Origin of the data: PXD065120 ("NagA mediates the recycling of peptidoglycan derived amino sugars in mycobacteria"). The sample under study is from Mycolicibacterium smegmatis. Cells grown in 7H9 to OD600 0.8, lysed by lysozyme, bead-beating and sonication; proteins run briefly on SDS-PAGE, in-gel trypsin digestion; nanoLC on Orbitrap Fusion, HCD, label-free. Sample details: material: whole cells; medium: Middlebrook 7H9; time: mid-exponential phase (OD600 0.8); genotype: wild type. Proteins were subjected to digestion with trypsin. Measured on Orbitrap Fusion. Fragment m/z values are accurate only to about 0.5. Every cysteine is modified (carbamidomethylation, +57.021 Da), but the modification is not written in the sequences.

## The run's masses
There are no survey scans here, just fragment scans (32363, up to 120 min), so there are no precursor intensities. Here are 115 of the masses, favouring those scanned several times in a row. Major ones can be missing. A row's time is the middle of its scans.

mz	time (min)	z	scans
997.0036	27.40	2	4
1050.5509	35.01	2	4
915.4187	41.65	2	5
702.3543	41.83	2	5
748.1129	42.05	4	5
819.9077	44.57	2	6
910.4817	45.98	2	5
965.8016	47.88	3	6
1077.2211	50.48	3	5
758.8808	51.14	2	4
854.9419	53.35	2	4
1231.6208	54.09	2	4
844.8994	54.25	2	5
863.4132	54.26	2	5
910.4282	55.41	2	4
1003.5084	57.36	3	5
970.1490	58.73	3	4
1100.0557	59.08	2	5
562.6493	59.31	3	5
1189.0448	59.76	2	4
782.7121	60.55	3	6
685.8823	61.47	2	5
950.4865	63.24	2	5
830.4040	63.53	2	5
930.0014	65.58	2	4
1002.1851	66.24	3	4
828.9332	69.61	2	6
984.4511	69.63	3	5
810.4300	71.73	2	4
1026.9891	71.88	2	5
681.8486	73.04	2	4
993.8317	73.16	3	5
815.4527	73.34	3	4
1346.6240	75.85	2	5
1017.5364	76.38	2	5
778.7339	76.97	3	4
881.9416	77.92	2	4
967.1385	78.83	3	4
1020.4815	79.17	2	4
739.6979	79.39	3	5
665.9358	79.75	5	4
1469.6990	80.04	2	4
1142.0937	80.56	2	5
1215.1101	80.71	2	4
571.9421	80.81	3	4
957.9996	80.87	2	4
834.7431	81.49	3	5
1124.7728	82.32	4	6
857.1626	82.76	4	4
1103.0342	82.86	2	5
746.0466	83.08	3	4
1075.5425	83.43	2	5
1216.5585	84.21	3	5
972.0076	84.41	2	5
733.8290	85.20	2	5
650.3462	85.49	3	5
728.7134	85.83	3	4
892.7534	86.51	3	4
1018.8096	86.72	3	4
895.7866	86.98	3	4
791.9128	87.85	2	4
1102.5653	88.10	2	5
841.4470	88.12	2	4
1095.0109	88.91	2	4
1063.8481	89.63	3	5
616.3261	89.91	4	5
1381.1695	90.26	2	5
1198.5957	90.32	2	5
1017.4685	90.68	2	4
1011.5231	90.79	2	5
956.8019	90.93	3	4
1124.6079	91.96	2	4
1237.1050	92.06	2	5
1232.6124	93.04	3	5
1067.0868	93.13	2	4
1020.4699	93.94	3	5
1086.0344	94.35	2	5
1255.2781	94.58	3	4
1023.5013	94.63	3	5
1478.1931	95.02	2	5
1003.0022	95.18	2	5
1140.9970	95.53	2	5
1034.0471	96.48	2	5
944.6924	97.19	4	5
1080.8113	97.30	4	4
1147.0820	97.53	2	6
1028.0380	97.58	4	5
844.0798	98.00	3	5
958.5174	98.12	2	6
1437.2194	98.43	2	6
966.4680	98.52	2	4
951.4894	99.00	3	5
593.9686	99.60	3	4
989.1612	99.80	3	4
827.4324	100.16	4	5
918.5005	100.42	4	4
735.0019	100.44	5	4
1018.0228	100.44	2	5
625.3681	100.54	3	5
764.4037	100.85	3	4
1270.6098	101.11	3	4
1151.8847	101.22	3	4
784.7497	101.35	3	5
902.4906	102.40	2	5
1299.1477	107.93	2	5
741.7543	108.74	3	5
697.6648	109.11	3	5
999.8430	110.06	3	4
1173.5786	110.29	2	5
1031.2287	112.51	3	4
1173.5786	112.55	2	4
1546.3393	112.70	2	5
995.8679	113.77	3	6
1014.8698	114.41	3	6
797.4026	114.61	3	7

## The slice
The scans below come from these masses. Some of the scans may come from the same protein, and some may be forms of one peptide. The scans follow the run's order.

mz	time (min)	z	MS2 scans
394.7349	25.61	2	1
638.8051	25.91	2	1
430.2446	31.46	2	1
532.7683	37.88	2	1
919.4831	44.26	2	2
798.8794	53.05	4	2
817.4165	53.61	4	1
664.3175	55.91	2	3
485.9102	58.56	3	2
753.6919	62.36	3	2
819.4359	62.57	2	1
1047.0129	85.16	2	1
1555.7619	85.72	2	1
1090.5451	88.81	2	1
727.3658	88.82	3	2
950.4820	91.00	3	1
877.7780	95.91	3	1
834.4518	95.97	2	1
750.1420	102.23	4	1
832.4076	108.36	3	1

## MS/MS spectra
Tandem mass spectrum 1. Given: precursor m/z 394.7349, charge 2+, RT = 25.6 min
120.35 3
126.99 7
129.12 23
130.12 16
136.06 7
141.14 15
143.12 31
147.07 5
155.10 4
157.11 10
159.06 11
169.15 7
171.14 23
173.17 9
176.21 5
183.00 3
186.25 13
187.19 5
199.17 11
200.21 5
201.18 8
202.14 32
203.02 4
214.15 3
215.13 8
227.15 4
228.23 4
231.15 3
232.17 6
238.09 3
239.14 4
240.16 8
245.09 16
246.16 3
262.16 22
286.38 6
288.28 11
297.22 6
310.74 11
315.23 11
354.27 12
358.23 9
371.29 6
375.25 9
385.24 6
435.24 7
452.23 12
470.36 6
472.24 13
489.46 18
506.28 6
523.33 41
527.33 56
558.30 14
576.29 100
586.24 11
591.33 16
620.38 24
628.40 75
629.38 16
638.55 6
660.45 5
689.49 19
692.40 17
Matches: {"VLSNLSR": "moderate"}
Peak labels: 157.11 = y1-H2O; 245.09 = y4++ or y2-NH3; 262.16 = y2; 358.23 = y3-NH3; 375.25 = y3; 472.24 = y4-NH3; 527.33 = b5; 558.30 = y5-H2O; 576.29 = y5; 689.49 = y6

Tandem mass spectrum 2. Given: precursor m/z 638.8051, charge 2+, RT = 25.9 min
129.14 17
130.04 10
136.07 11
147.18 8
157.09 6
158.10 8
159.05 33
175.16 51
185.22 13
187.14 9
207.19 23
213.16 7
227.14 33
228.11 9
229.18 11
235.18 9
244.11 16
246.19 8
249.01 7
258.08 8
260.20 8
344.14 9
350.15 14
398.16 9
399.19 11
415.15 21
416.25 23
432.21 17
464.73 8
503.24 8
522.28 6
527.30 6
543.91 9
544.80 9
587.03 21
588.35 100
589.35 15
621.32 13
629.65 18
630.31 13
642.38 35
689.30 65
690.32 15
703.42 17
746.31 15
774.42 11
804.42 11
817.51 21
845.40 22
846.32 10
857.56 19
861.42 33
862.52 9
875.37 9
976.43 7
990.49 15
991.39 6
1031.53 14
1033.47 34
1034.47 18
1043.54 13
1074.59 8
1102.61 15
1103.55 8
Matches: {"SRGDSADGVWAR": "very high"}
Peak labels: 157.09 = y1-H2O; 158.10 = y1-NH3; 159.05 = W immonium; 175.16 = y1; 227.14 = b2-NH3; 229.18 = y2-NH3; 244.11 = b2; 246.19 = y2; 398.16 = b4-H2O; 399.19 = b4-NH3; 416.25 = b4; 432.21 = y3; 503.24 = b5; 588.35 = y5; 589.35 = y5 iso1; 689.30 = b7; 690.32 = b7 iso1; 703.42 = y6; 746.31 = b8; 774.42 = y7; 845.40 = b9; 846.32 = b9 iso1; 861.42 = y8; 862.52 = y8 iso1; 976.43 = y9; 1031.53 = b10; 1033.47 = y10; 1034.47 = y10 iso1; 1074.59 = a11; 1102.61 = b11; 1103.55 = b11 iso1

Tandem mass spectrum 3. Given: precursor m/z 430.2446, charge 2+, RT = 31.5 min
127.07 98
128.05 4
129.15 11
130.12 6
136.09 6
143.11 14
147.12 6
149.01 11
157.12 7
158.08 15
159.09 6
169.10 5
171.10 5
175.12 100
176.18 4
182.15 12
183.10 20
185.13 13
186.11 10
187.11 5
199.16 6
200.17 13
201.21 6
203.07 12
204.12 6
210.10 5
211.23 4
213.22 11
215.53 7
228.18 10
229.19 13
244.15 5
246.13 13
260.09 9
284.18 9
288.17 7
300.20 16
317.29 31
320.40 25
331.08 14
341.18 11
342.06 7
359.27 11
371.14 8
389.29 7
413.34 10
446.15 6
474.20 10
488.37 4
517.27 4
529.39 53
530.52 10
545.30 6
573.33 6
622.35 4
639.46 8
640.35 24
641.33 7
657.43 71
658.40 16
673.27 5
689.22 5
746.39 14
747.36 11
Matches: {"AMQVLAAR": "very high"}
Peak labels: 157.12 = y1-H2O; 158.08 = y1-NH3; 175.12 = y1 or a2; 185.13 = b2-H2O; 203.07 = b2; 228.18 = y2-H2O; 246.13 = y2; 300.20 = y3-NH3; 317.29 = y3; 331.08 = b3; 529.39 = y5; 530.52 = y5 iso1; 640.35 = y6-NH3; 641.33 = y6-NH3 iso1; 657.43 = y6; 658.40 = y6 iso1

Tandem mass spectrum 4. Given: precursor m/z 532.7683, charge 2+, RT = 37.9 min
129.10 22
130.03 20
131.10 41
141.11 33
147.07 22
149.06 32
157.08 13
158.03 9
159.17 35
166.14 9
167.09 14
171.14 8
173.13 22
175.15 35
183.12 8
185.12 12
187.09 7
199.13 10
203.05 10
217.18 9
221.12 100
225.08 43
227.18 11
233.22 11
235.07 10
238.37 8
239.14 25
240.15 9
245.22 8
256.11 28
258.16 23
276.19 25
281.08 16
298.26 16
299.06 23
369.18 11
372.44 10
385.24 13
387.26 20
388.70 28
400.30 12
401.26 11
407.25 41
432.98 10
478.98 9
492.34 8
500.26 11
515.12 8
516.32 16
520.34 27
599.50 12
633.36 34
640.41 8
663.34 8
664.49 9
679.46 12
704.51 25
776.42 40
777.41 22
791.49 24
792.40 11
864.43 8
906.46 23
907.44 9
Matches: {"GTDSALLMEK": "very high"}
Peak labels: 131.10 = a2; 141.11 = b2-H2O; 147.07 = y1; 159.17 = b2; 256.11 = b3-H2O; 258.16 = y2-H2O; 276.19 = y2; 407.25 = y3; 520.34 = y4; 633.36 = y5; 640.41 = b7-H2O; 704.51 = y6; 791.49 = y7; 792.40 = y7 iso1; 906.46 = y8; 907.44 = y8 iso1

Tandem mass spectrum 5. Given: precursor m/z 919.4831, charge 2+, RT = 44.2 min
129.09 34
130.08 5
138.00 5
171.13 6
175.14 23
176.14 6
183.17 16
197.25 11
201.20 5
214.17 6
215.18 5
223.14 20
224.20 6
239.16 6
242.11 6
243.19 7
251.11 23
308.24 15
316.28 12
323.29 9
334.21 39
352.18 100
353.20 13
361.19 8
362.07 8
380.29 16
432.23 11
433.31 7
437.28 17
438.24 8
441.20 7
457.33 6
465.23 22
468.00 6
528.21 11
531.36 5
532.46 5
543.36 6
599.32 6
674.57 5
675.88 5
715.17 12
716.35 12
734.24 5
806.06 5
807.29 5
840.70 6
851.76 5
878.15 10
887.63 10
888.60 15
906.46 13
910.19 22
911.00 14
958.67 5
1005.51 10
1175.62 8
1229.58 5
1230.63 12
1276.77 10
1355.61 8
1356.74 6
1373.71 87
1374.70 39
Matches: {"ITHLPTGIVVTCQNER": "very high"}
Peak labels: 175.14 = y1; 197.25 = b2-H2O; 215.18 = b2; 334.21 = b3-H2O; 352.18 = b3; 353.20 = b3 iso1; 437.28 = a4; 465.23 = b4; 528.21 = y4-H2O; 906.46 = y7; 1005.51 = y8; 1175.62 = y10; 1276.77 = y11; 1355.61 = y12-H2O; 1373.71 = y12; 1374.70 = y12 iso1

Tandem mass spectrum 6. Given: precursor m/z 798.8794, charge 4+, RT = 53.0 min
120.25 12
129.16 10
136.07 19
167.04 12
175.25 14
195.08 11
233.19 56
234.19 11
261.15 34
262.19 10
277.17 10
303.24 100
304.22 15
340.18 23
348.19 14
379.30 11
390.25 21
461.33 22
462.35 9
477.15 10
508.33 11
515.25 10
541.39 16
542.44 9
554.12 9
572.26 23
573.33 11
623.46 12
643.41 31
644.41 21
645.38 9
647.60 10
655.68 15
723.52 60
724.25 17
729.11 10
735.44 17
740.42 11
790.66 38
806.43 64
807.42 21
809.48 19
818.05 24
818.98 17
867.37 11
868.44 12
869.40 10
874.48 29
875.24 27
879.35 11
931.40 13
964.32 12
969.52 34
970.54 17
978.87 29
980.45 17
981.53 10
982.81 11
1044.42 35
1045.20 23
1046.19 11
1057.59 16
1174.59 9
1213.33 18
Matches: {"LFEAIGHPDKEMHEIPGANHYYAGPDQR": "very high"}
Peak labels: 120.25 = F immonium; 136.07 = Y immonium; 175.25 = y1; 233.19 = a2; 261.15 = b2; 303.24 = y2; 390.25 = b3; 461.33 = b4; 462.35 = b4 iso1; 515.25 = y4; 572.26 = y5; 573.33 = y5 iso1; 643.41 = y6; 723.52 = y13++; 740.42 = a7; 806.43 = y7; 807.42 = y7 iso1; 818.05 = b14++; 874.48 = b15++ or b23+++; 969.52 = y8; 970.54 = y8 iso1; 980.45 = b9; 981.53 = b9 iso1; 1044.42 = b19++; 1213.33 = y21++

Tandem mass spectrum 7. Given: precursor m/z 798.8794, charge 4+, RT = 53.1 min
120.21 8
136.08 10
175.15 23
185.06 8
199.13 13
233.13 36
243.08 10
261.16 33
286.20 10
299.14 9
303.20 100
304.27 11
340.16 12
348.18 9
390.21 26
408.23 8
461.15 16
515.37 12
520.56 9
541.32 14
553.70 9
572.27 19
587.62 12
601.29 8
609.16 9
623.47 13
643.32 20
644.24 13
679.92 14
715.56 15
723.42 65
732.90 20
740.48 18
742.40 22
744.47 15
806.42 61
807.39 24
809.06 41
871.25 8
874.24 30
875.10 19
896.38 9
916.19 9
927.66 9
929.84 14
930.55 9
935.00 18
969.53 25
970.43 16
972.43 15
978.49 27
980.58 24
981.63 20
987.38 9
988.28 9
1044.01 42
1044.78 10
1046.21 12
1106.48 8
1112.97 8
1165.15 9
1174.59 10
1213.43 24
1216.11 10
The same precursor as scan 6 and at about the same time. The peaks in common include that scan's y1, y2, y4, y5, y6, y7, y8 and y13++.
Matches: {"LFEAIGHPDKEMHEIPGANHYYAGPDQR": "very high"}
Peak labels: 120.21 = F immonium; 136.08 = Y immonium; 175.15 = y1; 233.13 = a2; 261.16 = b2; 286.20 = y2-NH3; 303.20 = y2; 390.21 = b3; 461.15 = b4; 515.37 = y4; 520.56 = y14+++; 572.27 = y5; 643.32 = y6; 723.42 = y13++; 806.42 = y7; 807.39 = y7 iso1; 809.06 = y21+++ or b14-H2O++; 969.53 = y8; 970.43 = y8 iso1; 980.58 = b9; 1044.01 = b19++; 1106.48 = y9

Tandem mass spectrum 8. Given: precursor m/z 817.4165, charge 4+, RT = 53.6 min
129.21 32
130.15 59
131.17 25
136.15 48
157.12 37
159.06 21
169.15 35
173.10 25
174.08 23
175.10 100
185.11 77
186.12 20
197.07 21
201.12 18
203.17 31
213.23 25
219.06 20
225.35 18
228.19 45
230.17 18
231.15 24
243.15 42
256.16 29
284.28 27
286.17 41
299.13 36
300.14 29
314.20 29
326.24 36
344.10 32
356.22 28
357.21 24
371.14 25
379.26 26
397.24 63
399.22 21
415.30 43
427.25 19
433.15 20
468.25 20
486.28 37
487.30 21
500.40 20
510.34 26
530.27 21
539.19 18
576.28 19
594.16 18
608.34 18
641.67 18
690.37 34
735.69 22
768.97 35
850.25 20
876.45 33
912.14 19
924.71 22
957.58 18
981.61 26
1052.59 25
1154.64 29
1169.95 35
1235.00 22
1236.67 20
Matches: {"TTTTEAPVKHEYDRIPYLVAYQNNSTVR": "high"}
Peak labels: 136.15 = Y immonium; 157.12 = y1-H2O; 175.10 = y1; 185.11 = b2-H2O; 203.17 = b2; 256.16 = y2-H2O; 286.17 = b3-H2O; 576.28 = y5; 690.37 = y6; 981.61 = y8; 1052.59 = y9; 1169.95 = y19++

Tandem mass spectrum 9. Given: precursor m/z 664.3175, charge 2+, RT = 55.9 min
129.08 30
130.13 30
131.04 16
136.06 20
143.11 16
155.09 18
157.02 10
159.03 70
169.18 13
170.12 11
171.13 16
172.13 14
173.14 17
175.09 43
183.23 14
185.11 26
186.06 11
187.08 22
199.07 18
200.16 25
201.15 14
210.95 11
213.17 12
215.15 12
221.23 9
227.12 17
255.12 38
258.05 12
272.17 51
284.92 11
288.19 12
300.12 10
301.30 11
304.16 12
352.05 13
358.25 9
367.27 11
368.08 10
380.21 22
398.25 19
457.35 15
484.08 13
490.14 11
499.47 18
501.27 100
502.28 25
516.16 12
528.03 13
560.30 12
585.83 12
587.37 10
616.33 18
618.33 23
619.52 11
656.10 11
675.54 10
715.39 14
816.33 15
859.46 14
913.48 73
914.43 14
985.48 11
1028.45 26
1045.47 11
Matches: {"WLDPTVDPNDR": "very high"}
Peak labels: 175.09 = y1; 272.17 = a2; 300.12 = b2; 358.25 = y6++; 457.35 = y8++; 501.27 = y4; 502.28 = y4 iso1; 616.33 = y5; 715.39 = y6; 816.33 = y7; 913.48 = y8; 914.43 = y8 iso1; 1028.45 = y9

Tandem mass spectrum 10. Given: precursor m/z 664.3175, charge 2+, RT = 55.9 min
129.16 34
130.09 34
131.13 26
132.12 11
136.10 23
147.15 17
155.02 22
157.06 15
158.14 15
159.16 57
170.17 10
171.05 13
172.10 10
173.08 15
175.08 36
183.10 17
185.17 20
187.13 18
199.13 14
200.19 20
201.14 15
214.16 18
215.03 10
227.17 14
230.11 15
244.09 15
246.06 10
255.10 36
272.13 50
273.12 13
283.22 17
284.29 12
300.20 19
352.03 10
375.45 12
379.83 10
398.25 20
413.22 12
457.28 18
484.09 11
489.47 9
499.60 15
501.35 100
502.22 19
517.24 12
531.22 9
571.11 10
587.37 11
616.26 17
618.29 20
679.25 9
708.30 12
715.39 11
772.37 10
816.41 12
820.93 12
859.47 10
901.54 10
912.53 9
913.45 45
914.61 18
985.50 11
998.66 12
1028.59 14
Same precursor as scan 9 and at about the same time. Shared peaks include that scan's y1, y4, y5, y6, y7, y8, y8++ and y9.
Matches: {"WLDPTVDPNDR": "very high"}
Peak labels: 175.08 = y1; 272.13 = a2; 300.20 = b2; 457.28 = y8++; 501.35 = y4; 502.22 = y4 iso1; 616.26 = y5; 715.39 = y6; 816.41 = y7; 913.45 = y8; 914.61 = y8 iso1; 1028.59 = y9

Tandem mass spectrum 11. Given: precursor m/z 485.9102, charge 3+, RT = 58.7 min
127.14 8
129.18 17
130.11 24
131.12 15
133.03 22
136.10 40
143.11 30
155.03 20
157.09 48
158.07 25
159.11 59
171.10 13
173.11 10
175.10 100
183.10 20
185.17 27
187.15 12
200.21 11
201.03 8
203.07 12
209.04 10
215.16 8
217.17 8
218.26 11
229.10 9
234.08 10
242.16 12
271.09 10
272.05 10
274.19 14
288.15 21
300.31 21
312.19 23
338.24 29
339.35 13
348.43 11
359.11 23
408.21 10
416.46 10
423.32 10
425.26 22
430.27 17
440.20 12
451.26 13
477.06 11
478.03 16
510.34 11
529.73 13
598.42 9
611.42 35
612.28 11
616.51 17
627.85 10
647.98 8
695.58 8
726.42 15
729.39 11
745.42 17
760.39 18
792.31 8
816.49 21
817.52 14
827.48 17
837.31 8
Matches: {"QAVGICTDWLHR": "very high"}
Peak labels: 157.09 = y1-H2O; 159.11 = W immonium; 175.10 = y1; 183.10 = b2-NH3; 312.19 = y2; 408.21 = y3-NH3; 423.32 = b8++; 425.26 = y3; 451.26 = b5-H2O; 611.42 = y4; 612.28 = y4 iso1; 726.42 = y5; 827.48 = y6

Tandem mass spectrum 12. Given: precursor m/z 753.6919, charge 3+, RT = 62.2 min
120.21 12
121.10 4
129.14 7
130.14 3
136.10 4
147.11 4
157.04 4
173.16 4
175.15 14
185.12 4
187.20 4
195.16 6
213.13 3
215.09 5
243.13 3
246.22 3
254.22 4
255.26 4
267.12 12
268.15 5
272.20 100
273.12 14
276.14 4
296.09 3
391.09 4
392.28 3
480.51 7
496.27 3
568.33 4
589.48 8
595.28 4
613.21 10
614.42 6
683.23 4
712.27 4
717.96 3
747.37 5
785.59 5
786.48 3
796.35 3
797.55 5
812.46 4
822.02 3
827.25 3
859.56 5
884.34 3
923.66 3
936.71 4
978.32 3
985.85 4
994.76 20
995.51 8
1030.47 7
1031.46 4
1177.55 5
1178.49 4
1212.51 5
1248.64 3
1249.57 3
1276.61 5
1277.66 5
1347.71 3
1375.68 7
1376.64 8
Matches: {"AAGRPDDEFAFVVHGTMADPR": "very high"}
Peak labels: 120.21 = F immonium; 175.15 = y1; 254.22 = y2-H2O; 272.20 = y2; 568.33 = b6; 683.23 = b7; 747.37 = y7; 785.59 = b15++; 812.46 = b8; 884.34 = y8; 994.76 = b19++; 1177.55 = b11; 1178.49 = b11 iso1; 1276.61 = b12; 1375.68 = b13

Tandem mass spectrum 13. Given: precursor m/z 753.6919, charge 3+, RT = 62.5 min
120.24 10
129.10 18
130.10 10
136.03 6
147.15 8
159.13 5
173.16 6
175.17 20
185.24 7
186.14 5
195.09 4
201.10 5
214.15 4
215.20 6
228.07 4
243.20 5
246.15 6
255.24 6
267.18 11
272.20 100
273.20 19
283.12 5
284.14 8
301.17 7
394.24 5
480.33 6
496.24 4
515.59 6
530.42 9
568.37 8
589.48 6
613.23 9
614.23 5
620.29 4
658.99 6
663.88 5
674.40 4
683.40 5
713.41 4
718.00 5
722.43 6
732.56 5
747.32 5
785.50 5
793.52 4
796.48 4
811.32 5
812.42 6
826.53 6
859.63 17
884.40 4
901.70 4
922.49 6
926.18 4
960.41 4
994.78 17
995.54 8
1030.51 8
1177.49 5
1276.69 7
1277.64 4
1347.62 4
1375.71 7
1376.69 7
Same precursor as scan 12 and at about the same time. The peaks in common include scan 12's b12, b13, b15++, b19++, y1, y2, y7 and y8.
Matches: {"AAGRPDDEFAFVVHGTMADPR": "very high"}
Peak labels: 120.24 = F immonium; 175.17 = y1; 255.24 = y2-NH3; 272.20 = y2; 480.33 = b9++; 568.37 = b6; 683.40 = b7; 747.32 = y7; 785.50 = b15++; 812.42 = b8; 884.40 = y8; 901.70 = b17++; 994.78 = b19++; 1030.51 = b10 or y18++; 1177.49 = b11; 1276.69 = b12; 1277.64 = b12 iso1; 1375.71 = b13; 1376.69 = b13 iso1

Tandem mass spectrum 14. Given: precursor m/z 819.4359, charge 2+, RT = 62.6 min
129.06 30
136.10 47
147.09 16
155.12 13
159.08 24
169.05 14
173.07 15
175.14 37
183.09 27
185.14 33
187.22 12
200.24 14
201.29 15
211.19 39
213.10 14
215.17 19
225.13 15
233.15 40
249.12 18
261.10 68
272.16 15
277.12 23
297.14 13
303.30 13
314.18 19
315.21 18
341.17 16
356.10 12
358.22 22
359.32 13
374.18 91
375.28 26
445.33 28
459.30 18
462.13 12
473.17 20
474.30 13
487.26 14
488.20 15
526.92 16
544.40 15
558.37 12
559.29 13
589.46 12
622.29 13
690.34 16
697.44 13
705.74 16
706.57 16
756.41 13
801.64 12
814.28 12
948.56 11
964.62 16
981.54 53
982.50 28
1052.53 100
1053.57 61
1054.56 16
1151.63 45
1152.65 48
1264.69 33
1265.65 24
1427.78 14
Against scan 8, the neutral mass is about 1628.78 Da lighter. Recurring here: that scan's y1, y6, y8 and y9.
Matches: {"IPYLVAYQNNSTVR": "very high"}
Peak labels: 136.10 = Y immonium; 175.14 = y1; 183.09 = a2; 211.19 = b2; 358.22 = y3-NH3; 374.18 = b3; 375.28 = y3; 445.33 = y4-NH3; 459.30 = a4; 487.26 = b4; 526.92 = y9++; 558.37 = a5 or y5-H2O; 559.29 = y5-NH3; 690.34 = y6; 948.56 = b8; 981.54 = y8; 982.50 = y8 iso1; 1052.53 = y9; 1053.57 = y9 iso1; 1151.63 = y10; 1264.69 = y11; 1265.65 = y11 iso1; 1427.78 = y12

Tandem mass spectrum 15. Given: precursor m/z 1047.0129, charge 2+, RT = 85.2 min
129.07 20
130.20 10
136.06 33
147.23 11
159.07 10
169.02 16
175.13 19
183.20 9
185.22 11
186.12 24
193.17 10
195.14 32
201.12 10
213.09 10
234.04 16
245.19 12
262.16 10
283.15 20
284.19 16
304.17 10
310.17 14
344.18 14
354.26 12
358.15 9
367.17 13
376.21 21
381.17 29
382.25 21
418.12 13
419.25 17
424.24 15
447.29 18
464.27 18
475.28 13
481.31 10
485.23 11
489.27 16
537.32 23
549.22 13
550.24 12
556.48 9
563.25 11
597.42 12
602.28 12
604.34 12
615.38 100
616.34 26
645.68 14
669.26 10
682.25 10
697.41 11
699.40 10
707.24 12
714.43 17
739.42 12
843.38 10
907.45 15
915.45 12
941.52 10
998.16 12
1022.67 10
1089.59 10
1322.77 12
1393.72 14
Matches: {"HGWTVTLLDETTSDLGGYK": "very high"}
Peak labels: 129.07 = y1-H2O; 136.06 = Y immonium; 147.23 = y1; 159.07 = W immonium; 195.14 = b2; 310.17 = y2; 367.17 = y3; 381.17 = b3; 424.24 = y4; 464.27 = b4-H2O; 537.32 = y5; 563.25 = b5-H2O; 682.25 = b6; 739.42 = y7; 941.52 = y9; 1393.72 = y13-H2O

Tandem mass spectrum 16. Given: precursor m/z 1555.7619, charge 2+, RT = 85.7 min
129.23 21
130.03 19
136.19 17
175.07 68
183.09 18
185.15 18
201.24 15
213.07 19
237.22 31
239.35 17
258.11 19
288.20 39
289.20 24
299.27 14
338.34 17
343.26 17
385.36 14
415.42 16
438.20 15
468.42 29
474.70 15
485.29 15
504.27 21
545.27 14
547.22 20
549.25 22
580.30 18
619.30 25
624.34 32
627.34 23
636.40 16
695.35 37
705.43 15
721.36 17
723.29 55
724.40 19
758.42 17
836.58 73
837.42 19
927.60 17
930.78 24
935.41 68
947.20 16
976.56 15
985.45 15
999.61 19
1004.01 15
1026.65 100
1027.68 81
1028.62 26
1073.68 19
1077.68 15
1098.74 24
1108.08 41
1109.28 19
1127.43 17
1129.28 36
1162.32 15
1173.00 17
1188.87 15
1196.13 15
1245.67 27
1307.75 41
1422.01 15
Matches: {"VHTSAAGVLVYPEPEEVEEVQIDESDLR": "very high"}
Peak labels: 136.19 = Y immonium; 175.07 = y1; 237.22 = b2; 288.20 = y2; 338.34 = b3; 549.25 = b6-H2O; 619.30 = y5; 624.34 = b7; 695.35 = a8; 705.43 = b8-H2O; 723.29 = b8; 724.40 = b8 iso1; 836.58 = b9; 837.42 = b9 iso1; 935.41 = b10; 1098.74 = b11

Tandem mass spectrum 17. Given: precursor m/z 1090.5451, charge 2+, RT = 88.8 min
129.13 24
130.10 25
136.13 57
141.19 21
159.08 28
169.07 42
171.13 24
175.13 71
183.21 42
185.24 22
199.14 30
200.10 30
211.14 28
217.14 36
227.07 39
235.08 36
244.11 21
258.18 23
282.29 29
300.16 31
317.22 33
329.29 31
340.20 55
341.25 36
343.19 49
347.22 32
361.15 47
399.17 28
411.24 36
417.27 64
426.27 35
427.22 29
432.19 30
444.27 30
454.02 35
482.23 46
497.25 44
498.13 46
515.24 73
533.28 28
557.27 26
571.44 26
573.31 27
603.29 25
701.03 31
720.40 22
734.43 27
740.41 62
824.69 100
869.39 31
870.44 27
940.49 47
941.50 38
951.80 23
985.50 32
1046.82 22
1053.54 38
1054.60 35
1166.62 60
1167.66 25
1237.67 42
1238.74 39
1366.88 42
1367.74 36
Matches: {"SGTDTAPAIEALLAEHADLER": "very high"}
Peak labels: 175.13 = y1; 343.19 = b4-H2O; 361.15 = b4; 399.17 = y3-H2O; 417.27 = y3; 444.27 = b5-H2O; 515.24 = b6-H2O; 533.28 = b6; 603.29 = y5; 740.41 = y6; 824.69 = y15++; 869.39 = y7; 940.49 = y8; 1053.54 = y9; 1166.62 = y10; 1167.66 = y10 iso1; 1237.67 = y11; 1238.74 = y11 iso1; 1366.88 = y12; 1367.74 = y12 iso1

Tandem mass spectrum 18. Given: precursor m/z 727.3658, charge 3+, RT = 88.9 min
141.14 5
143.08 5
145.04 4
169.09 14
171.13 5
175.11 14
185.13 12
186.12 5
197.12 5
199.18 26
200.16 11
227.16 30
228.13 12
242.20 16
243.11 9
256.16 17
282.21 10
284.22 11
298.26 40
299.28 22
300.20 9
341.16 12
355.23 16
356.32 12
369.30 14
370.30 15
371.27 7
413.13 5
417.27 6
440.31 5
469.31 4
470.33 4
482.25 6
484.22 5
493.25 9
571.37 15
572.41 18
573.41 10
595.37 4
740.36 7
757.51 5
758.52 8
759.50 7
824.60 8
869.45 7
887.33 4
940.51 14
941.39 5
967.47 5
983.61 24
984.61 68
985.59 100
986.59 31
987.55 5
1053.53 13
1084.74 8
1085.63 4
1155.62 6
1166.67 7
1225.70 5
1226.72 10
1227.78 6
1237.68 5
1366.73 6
Same neutral mass as scan 17, at another charge and at about the same time. Shared peaks include scan 17's y3, y7, y8, y9, y10, y11, y12 and y15++.
Matches: {"SGTDTAPAIEALLAEHADLER": "high"}
Peak labels: 145.04 = b2; 175.11 = y1; 417.27 = y3; 824.60 = y15++; 869.45 = y7; 940.51 = y8; 941.39 = y8 iso1; 1053.53 = y9; 1166.67 = y10; 1237.68 = y11; 1366.73 = y12

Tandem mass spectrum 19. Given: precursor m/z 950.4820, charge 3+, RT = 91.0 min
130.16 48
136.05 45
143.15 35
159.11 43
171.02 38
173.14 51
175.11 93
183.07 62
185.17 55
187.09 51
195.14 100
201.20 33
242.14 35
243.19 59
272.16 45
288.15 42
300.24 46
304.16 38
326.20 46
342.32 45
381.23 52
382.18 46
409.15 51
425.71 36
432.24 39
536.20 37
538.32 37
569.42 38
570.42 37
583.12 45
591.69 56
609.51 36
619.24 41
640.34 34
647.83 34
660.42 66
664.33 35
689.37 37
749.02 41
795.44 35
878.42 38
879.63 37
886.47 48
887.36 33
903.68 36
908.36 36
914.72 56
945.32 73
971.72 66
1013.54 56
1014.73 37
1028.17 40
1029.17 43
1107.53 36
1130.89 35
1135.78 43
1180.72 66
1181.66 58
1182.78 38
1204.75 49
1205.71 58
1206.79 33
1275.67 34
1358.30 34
Compared with scan 15, the neutral mass is about 756.41 Da heavier. The peaks in common include that scan's b2 and b3. Shifted by that mass: scan 15's y1 to 903.68 (y8 here), y4 to 1180.72 (y11 here).
Matches: {"HGWTVTLLDETTSDLGGYKDATLSIR": "high"}
Peak labels: 136.05 = Y immonium; 159.11 = W immonium; 175.11 = y1; 195.14 = b2; 288.15 = y2; 381.23 = b3; 660.42 = y6; 664.33 = b6-H2O; 795.44 = b7; 903.68 = y8; 971.72 = y18++; 1028.17 = y19++; 1180.72 = y11

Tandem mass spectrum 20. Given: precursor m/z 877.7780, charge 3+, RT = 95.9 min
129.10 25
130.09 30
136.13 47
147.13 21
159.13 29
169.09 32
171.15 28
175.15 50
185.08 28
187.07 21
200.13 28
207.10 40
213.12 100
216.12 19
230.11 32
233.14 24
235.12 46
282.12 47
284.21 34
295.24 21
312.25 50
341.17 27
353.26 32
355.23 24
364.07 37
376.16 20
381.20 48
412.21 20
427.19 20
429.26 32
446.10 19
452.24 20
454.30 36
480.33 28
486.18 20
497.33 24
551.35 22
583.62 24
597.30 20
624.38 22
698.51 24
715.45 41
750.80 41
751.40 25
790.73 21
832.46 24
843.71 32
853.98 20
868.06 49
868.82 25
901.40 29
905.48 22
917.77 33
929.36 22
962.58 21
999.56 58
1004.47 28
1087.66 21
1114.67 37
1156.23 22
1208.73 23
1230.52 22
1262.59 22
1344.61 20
Matches: {"AGPDIAVPALVIGNLADDACTPSHTR": "very high"}
Peak labels: 129.10 = b2; 175.15 = y1; 207.10 = y3++; 341.17 = b4; 454.30 = b5; 497.33 = a6; 597.30 = y5; 624.38 = b7; 698.51 = y6; 905.48 = b10; 929.36 = y8; 1004.47 = y19++ or b11; 1230.52 = y11

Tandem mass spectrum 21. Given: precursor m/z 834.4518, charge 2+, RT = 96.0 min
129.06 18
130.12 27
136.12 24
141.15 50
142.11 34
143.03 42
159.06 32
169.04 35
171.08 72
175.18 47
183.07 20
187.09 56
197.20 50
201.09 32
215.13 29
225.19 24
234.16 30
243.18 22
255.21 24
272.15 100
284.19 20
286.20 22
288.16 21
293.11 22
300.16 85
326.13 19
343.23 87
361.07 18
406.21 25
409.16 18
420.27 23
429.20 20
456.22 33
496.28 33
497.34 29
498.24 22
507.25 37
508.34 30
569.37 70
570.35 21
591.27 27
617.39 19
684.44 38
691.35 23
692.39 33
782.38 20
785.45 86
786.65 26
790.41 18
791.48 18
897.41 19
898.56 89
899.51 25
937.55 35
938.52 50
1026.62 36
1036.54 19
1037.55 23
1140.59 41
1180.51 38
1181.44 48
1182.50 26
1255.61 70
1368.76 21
Matches: {"VAELDNQLTDLLAPR": "very high"}
Peak labels: 143.03 = a2; 171.08 = b2; 175.18 = y1; 255.21 = y2-NH3; 272.15 = y2 or a3; 300.16 = b3; 326.13 = y3-NH3; 343.23 = y3; 456.22 = y4; 569.37 = y5; 570.35 = y5 iso1; 684.44 = y6; 785.45 = y7; 786.65 = y7 iso1; 898.56 = y8; 899.51 = y8 iso1; 1026.62 = y9; 1140.59 = y10; 1255.61 = y11; 1368.76 = y12

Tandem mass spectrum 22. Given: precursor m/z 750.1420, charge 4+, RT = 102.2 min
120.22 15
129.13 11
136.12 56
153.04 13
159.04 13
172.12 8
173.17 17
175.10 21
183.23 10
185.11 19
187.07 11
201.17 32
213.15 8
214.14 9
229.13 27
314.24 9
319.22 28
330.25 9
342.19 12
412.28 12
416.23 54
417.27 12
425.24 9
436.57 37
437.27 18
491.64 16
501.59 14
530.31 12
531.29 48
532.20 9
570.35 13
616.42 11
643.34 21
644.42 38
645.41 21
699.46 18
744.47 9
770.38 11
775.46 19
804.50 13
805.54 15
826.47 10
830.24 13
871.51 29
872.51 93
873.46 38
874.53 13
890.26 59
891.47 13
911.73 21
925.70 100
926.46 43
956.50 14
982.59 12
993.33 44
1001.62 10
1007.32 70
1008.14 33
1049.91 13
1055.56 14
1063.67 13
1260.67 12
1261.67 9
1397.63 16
Matches: {"NRPSDTVLVFMHPIGGGAYLPMIN(+0.98)GLAR": "high"}
Peak labels: 120.22 = F immonium; 136.12 = Y immonium; 175.10 = y1; 229.13 = y2-NH3; 342.19 = y3-NH3; 416.23 = y4; 417.27 = y4 iso1; 437.27 = b4-H2O; 531.29 = y5; 532.20 = y5 iso1; 570.35 = b5; 643.34 = a6; 644.42 = y6; 645.41 = y6 iso1; 699.46 = b12++; 770.38 = b7; 775.46 = y7; 804.50 = b14++; 872.51 = y8; 873.46 = y8 iso1; 890.26 = b17++; 925.70 = b18++; 982.59 = b9; 1007.32 = b19++; 1063.67 = b20++; 1260.67 = b11; 1261.67 = b11 iso1; 1397.63 = b12

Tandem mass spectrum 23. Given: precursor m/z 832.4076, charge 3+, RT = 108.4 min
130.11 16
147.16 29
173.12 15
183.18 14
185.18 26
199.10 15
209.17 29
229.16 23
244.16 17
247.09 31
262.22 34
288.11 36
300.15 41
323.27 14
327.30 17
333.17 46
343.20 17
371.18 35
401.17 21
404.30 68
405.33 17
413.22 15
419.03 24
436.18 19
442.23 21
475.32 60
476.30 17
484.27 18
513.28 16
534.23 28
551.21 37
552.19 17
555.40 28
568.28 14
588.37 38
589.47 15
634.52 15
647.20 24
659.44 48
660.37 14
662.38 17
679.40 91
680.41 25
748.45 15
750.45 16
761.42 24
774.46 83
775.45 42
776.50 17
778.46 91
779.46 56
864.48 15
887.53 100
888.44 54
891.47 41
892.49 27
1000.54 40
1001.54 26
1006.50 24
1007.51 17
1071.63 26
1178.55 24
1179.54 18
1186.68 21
Matches: {"AHNLDQVLDGDMDALLDALAAADK": "very high"}
Peak labels: 130.11 = y1-NH3; 147.16 = y1; 209.17 = b2; 244.16 = y2-H2O; 262.22 = y2; 323.27 = b3; 333.17 = y3; 404.30 = y4; 405.33 = y4 iso1; 436.18 = b4; 475.32 = y5; 476.30 = y5 iso1; 534.23 = b5-NH3; 551.21 = b5; 552.19 = b5 iso1; 588.37 = y6; 589.47 = y6 iso1; 659.44 = y7; 660.37 = y7 iso1; 662.38 = b6-NH3; 679.40 = b6; 680.41 = b6 iso1; 748.45 = b14++; 750.45 = a7; 761.42 = b7-NH3; 774.46 = y8; 775.45 = y8 iso1; 778.46 = b7; 779.46 = b7 iso1; 887.53 = y9; 888.44 = y9 iso1; 891.47 = b8; 892.49 = b8 iso1; 1000.54 = y10; 1001.54 = y10 iso1; 1006.50 = b9; 1007.51 = b9 iso1; 1071.63 = y11; 1178.55 = b11; 1179.54 = b11 iso1; 1186.68 = y12

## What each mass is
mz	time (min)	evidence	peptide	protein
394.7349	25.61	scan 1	VLSNLSR (uncertain)	-
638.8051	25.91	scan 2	SRGDSADGVWAR	prfA
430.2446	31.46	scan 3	AMQVLAAR	prfA
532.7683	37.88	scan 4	GTDSALLMEK	Alpha/beta hydrolase fold protein (I7FAC0)
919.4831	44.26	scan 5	ITHLPTGIVVTCQNER	prfA
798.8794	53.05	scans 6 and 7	LFEAIGHPDKEMHEIPGANHYYAGPDQR	Alpha/beta hydrolase fold protein (I7FAC0)
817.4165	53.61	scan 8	TTTTEAPVKHEYDRIPYLVAYQNNSTVR	Alpha/beta hydrolase fold protein (I7FAC0)
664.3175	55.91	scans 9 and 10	WLDPTVDPNDR	Alpha/beta hydrolase fold protein (I7FAC0)
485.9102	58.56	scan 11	QAVGICTDWLHR	Alpha/beta hydrolase fold protein (I7FAC0)
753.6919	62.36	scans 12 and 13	AAGRPDDEFAFVVHGTMADPR	Alpha/beta hydrolase fold protein (I7FAC0)
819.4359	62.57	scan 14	IPYLVAYQNNSTVR	Alpha/beta hydrolase fold protein (I7FAC0)
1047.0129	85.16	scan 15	HGWTVTLLDETTSDLGGYK	prfA
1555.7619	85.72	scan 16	VHTSAAGVLVYPEPEEVEEVQIDESDLR	prfA
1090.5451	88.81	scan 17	SGTDTAPAIEALLAEHADLER	prfA
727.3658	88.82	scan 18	SGTDTAPAIEALLAEHADLER	prfA
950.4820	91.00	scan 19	HGWTVTLLDETTSDLGGYKDATLSIR	prfA
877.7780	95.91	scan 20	AGPDIAVPALVIGNLADDACTPSHTR	Alpha/beta hydrolase fold protein (I7FAC0)
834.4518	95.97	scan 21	VAELDNQLTDLLAPR	prfA
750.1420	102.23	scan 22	NRPSDTVLVFMHPIGGGAYLPMIN(+0.98)GLAR	Alpha/beta hydrolase fold protein (I7FAC0)
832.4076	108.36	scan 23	AHNLDQVLDGDMDALLDALAAADK	prfA

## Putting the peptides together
- Scans 2, 3, 5, 15, 16, 17, 18, 19, 21 and 23: 9 peptides of Peptide chain release factor 1 (prfA, A0R214). These scans cover residues 2-22, 87-101, 140-177, 199-226, 249-264, 273-280 and 329-352 of its 359 residues.
- Scans 4, 6, 7, 8, 9, 10, 11, 12, 13, 14, 20 and 22: 9 peptides of Alpha/beta hydrolase fold protein (MSMEI_2029, I7FAC0). These scans cover residues 2-29, 50-77, 91-100, 246-277, 322-347, 349-376 and 381-392 of its 409 residues.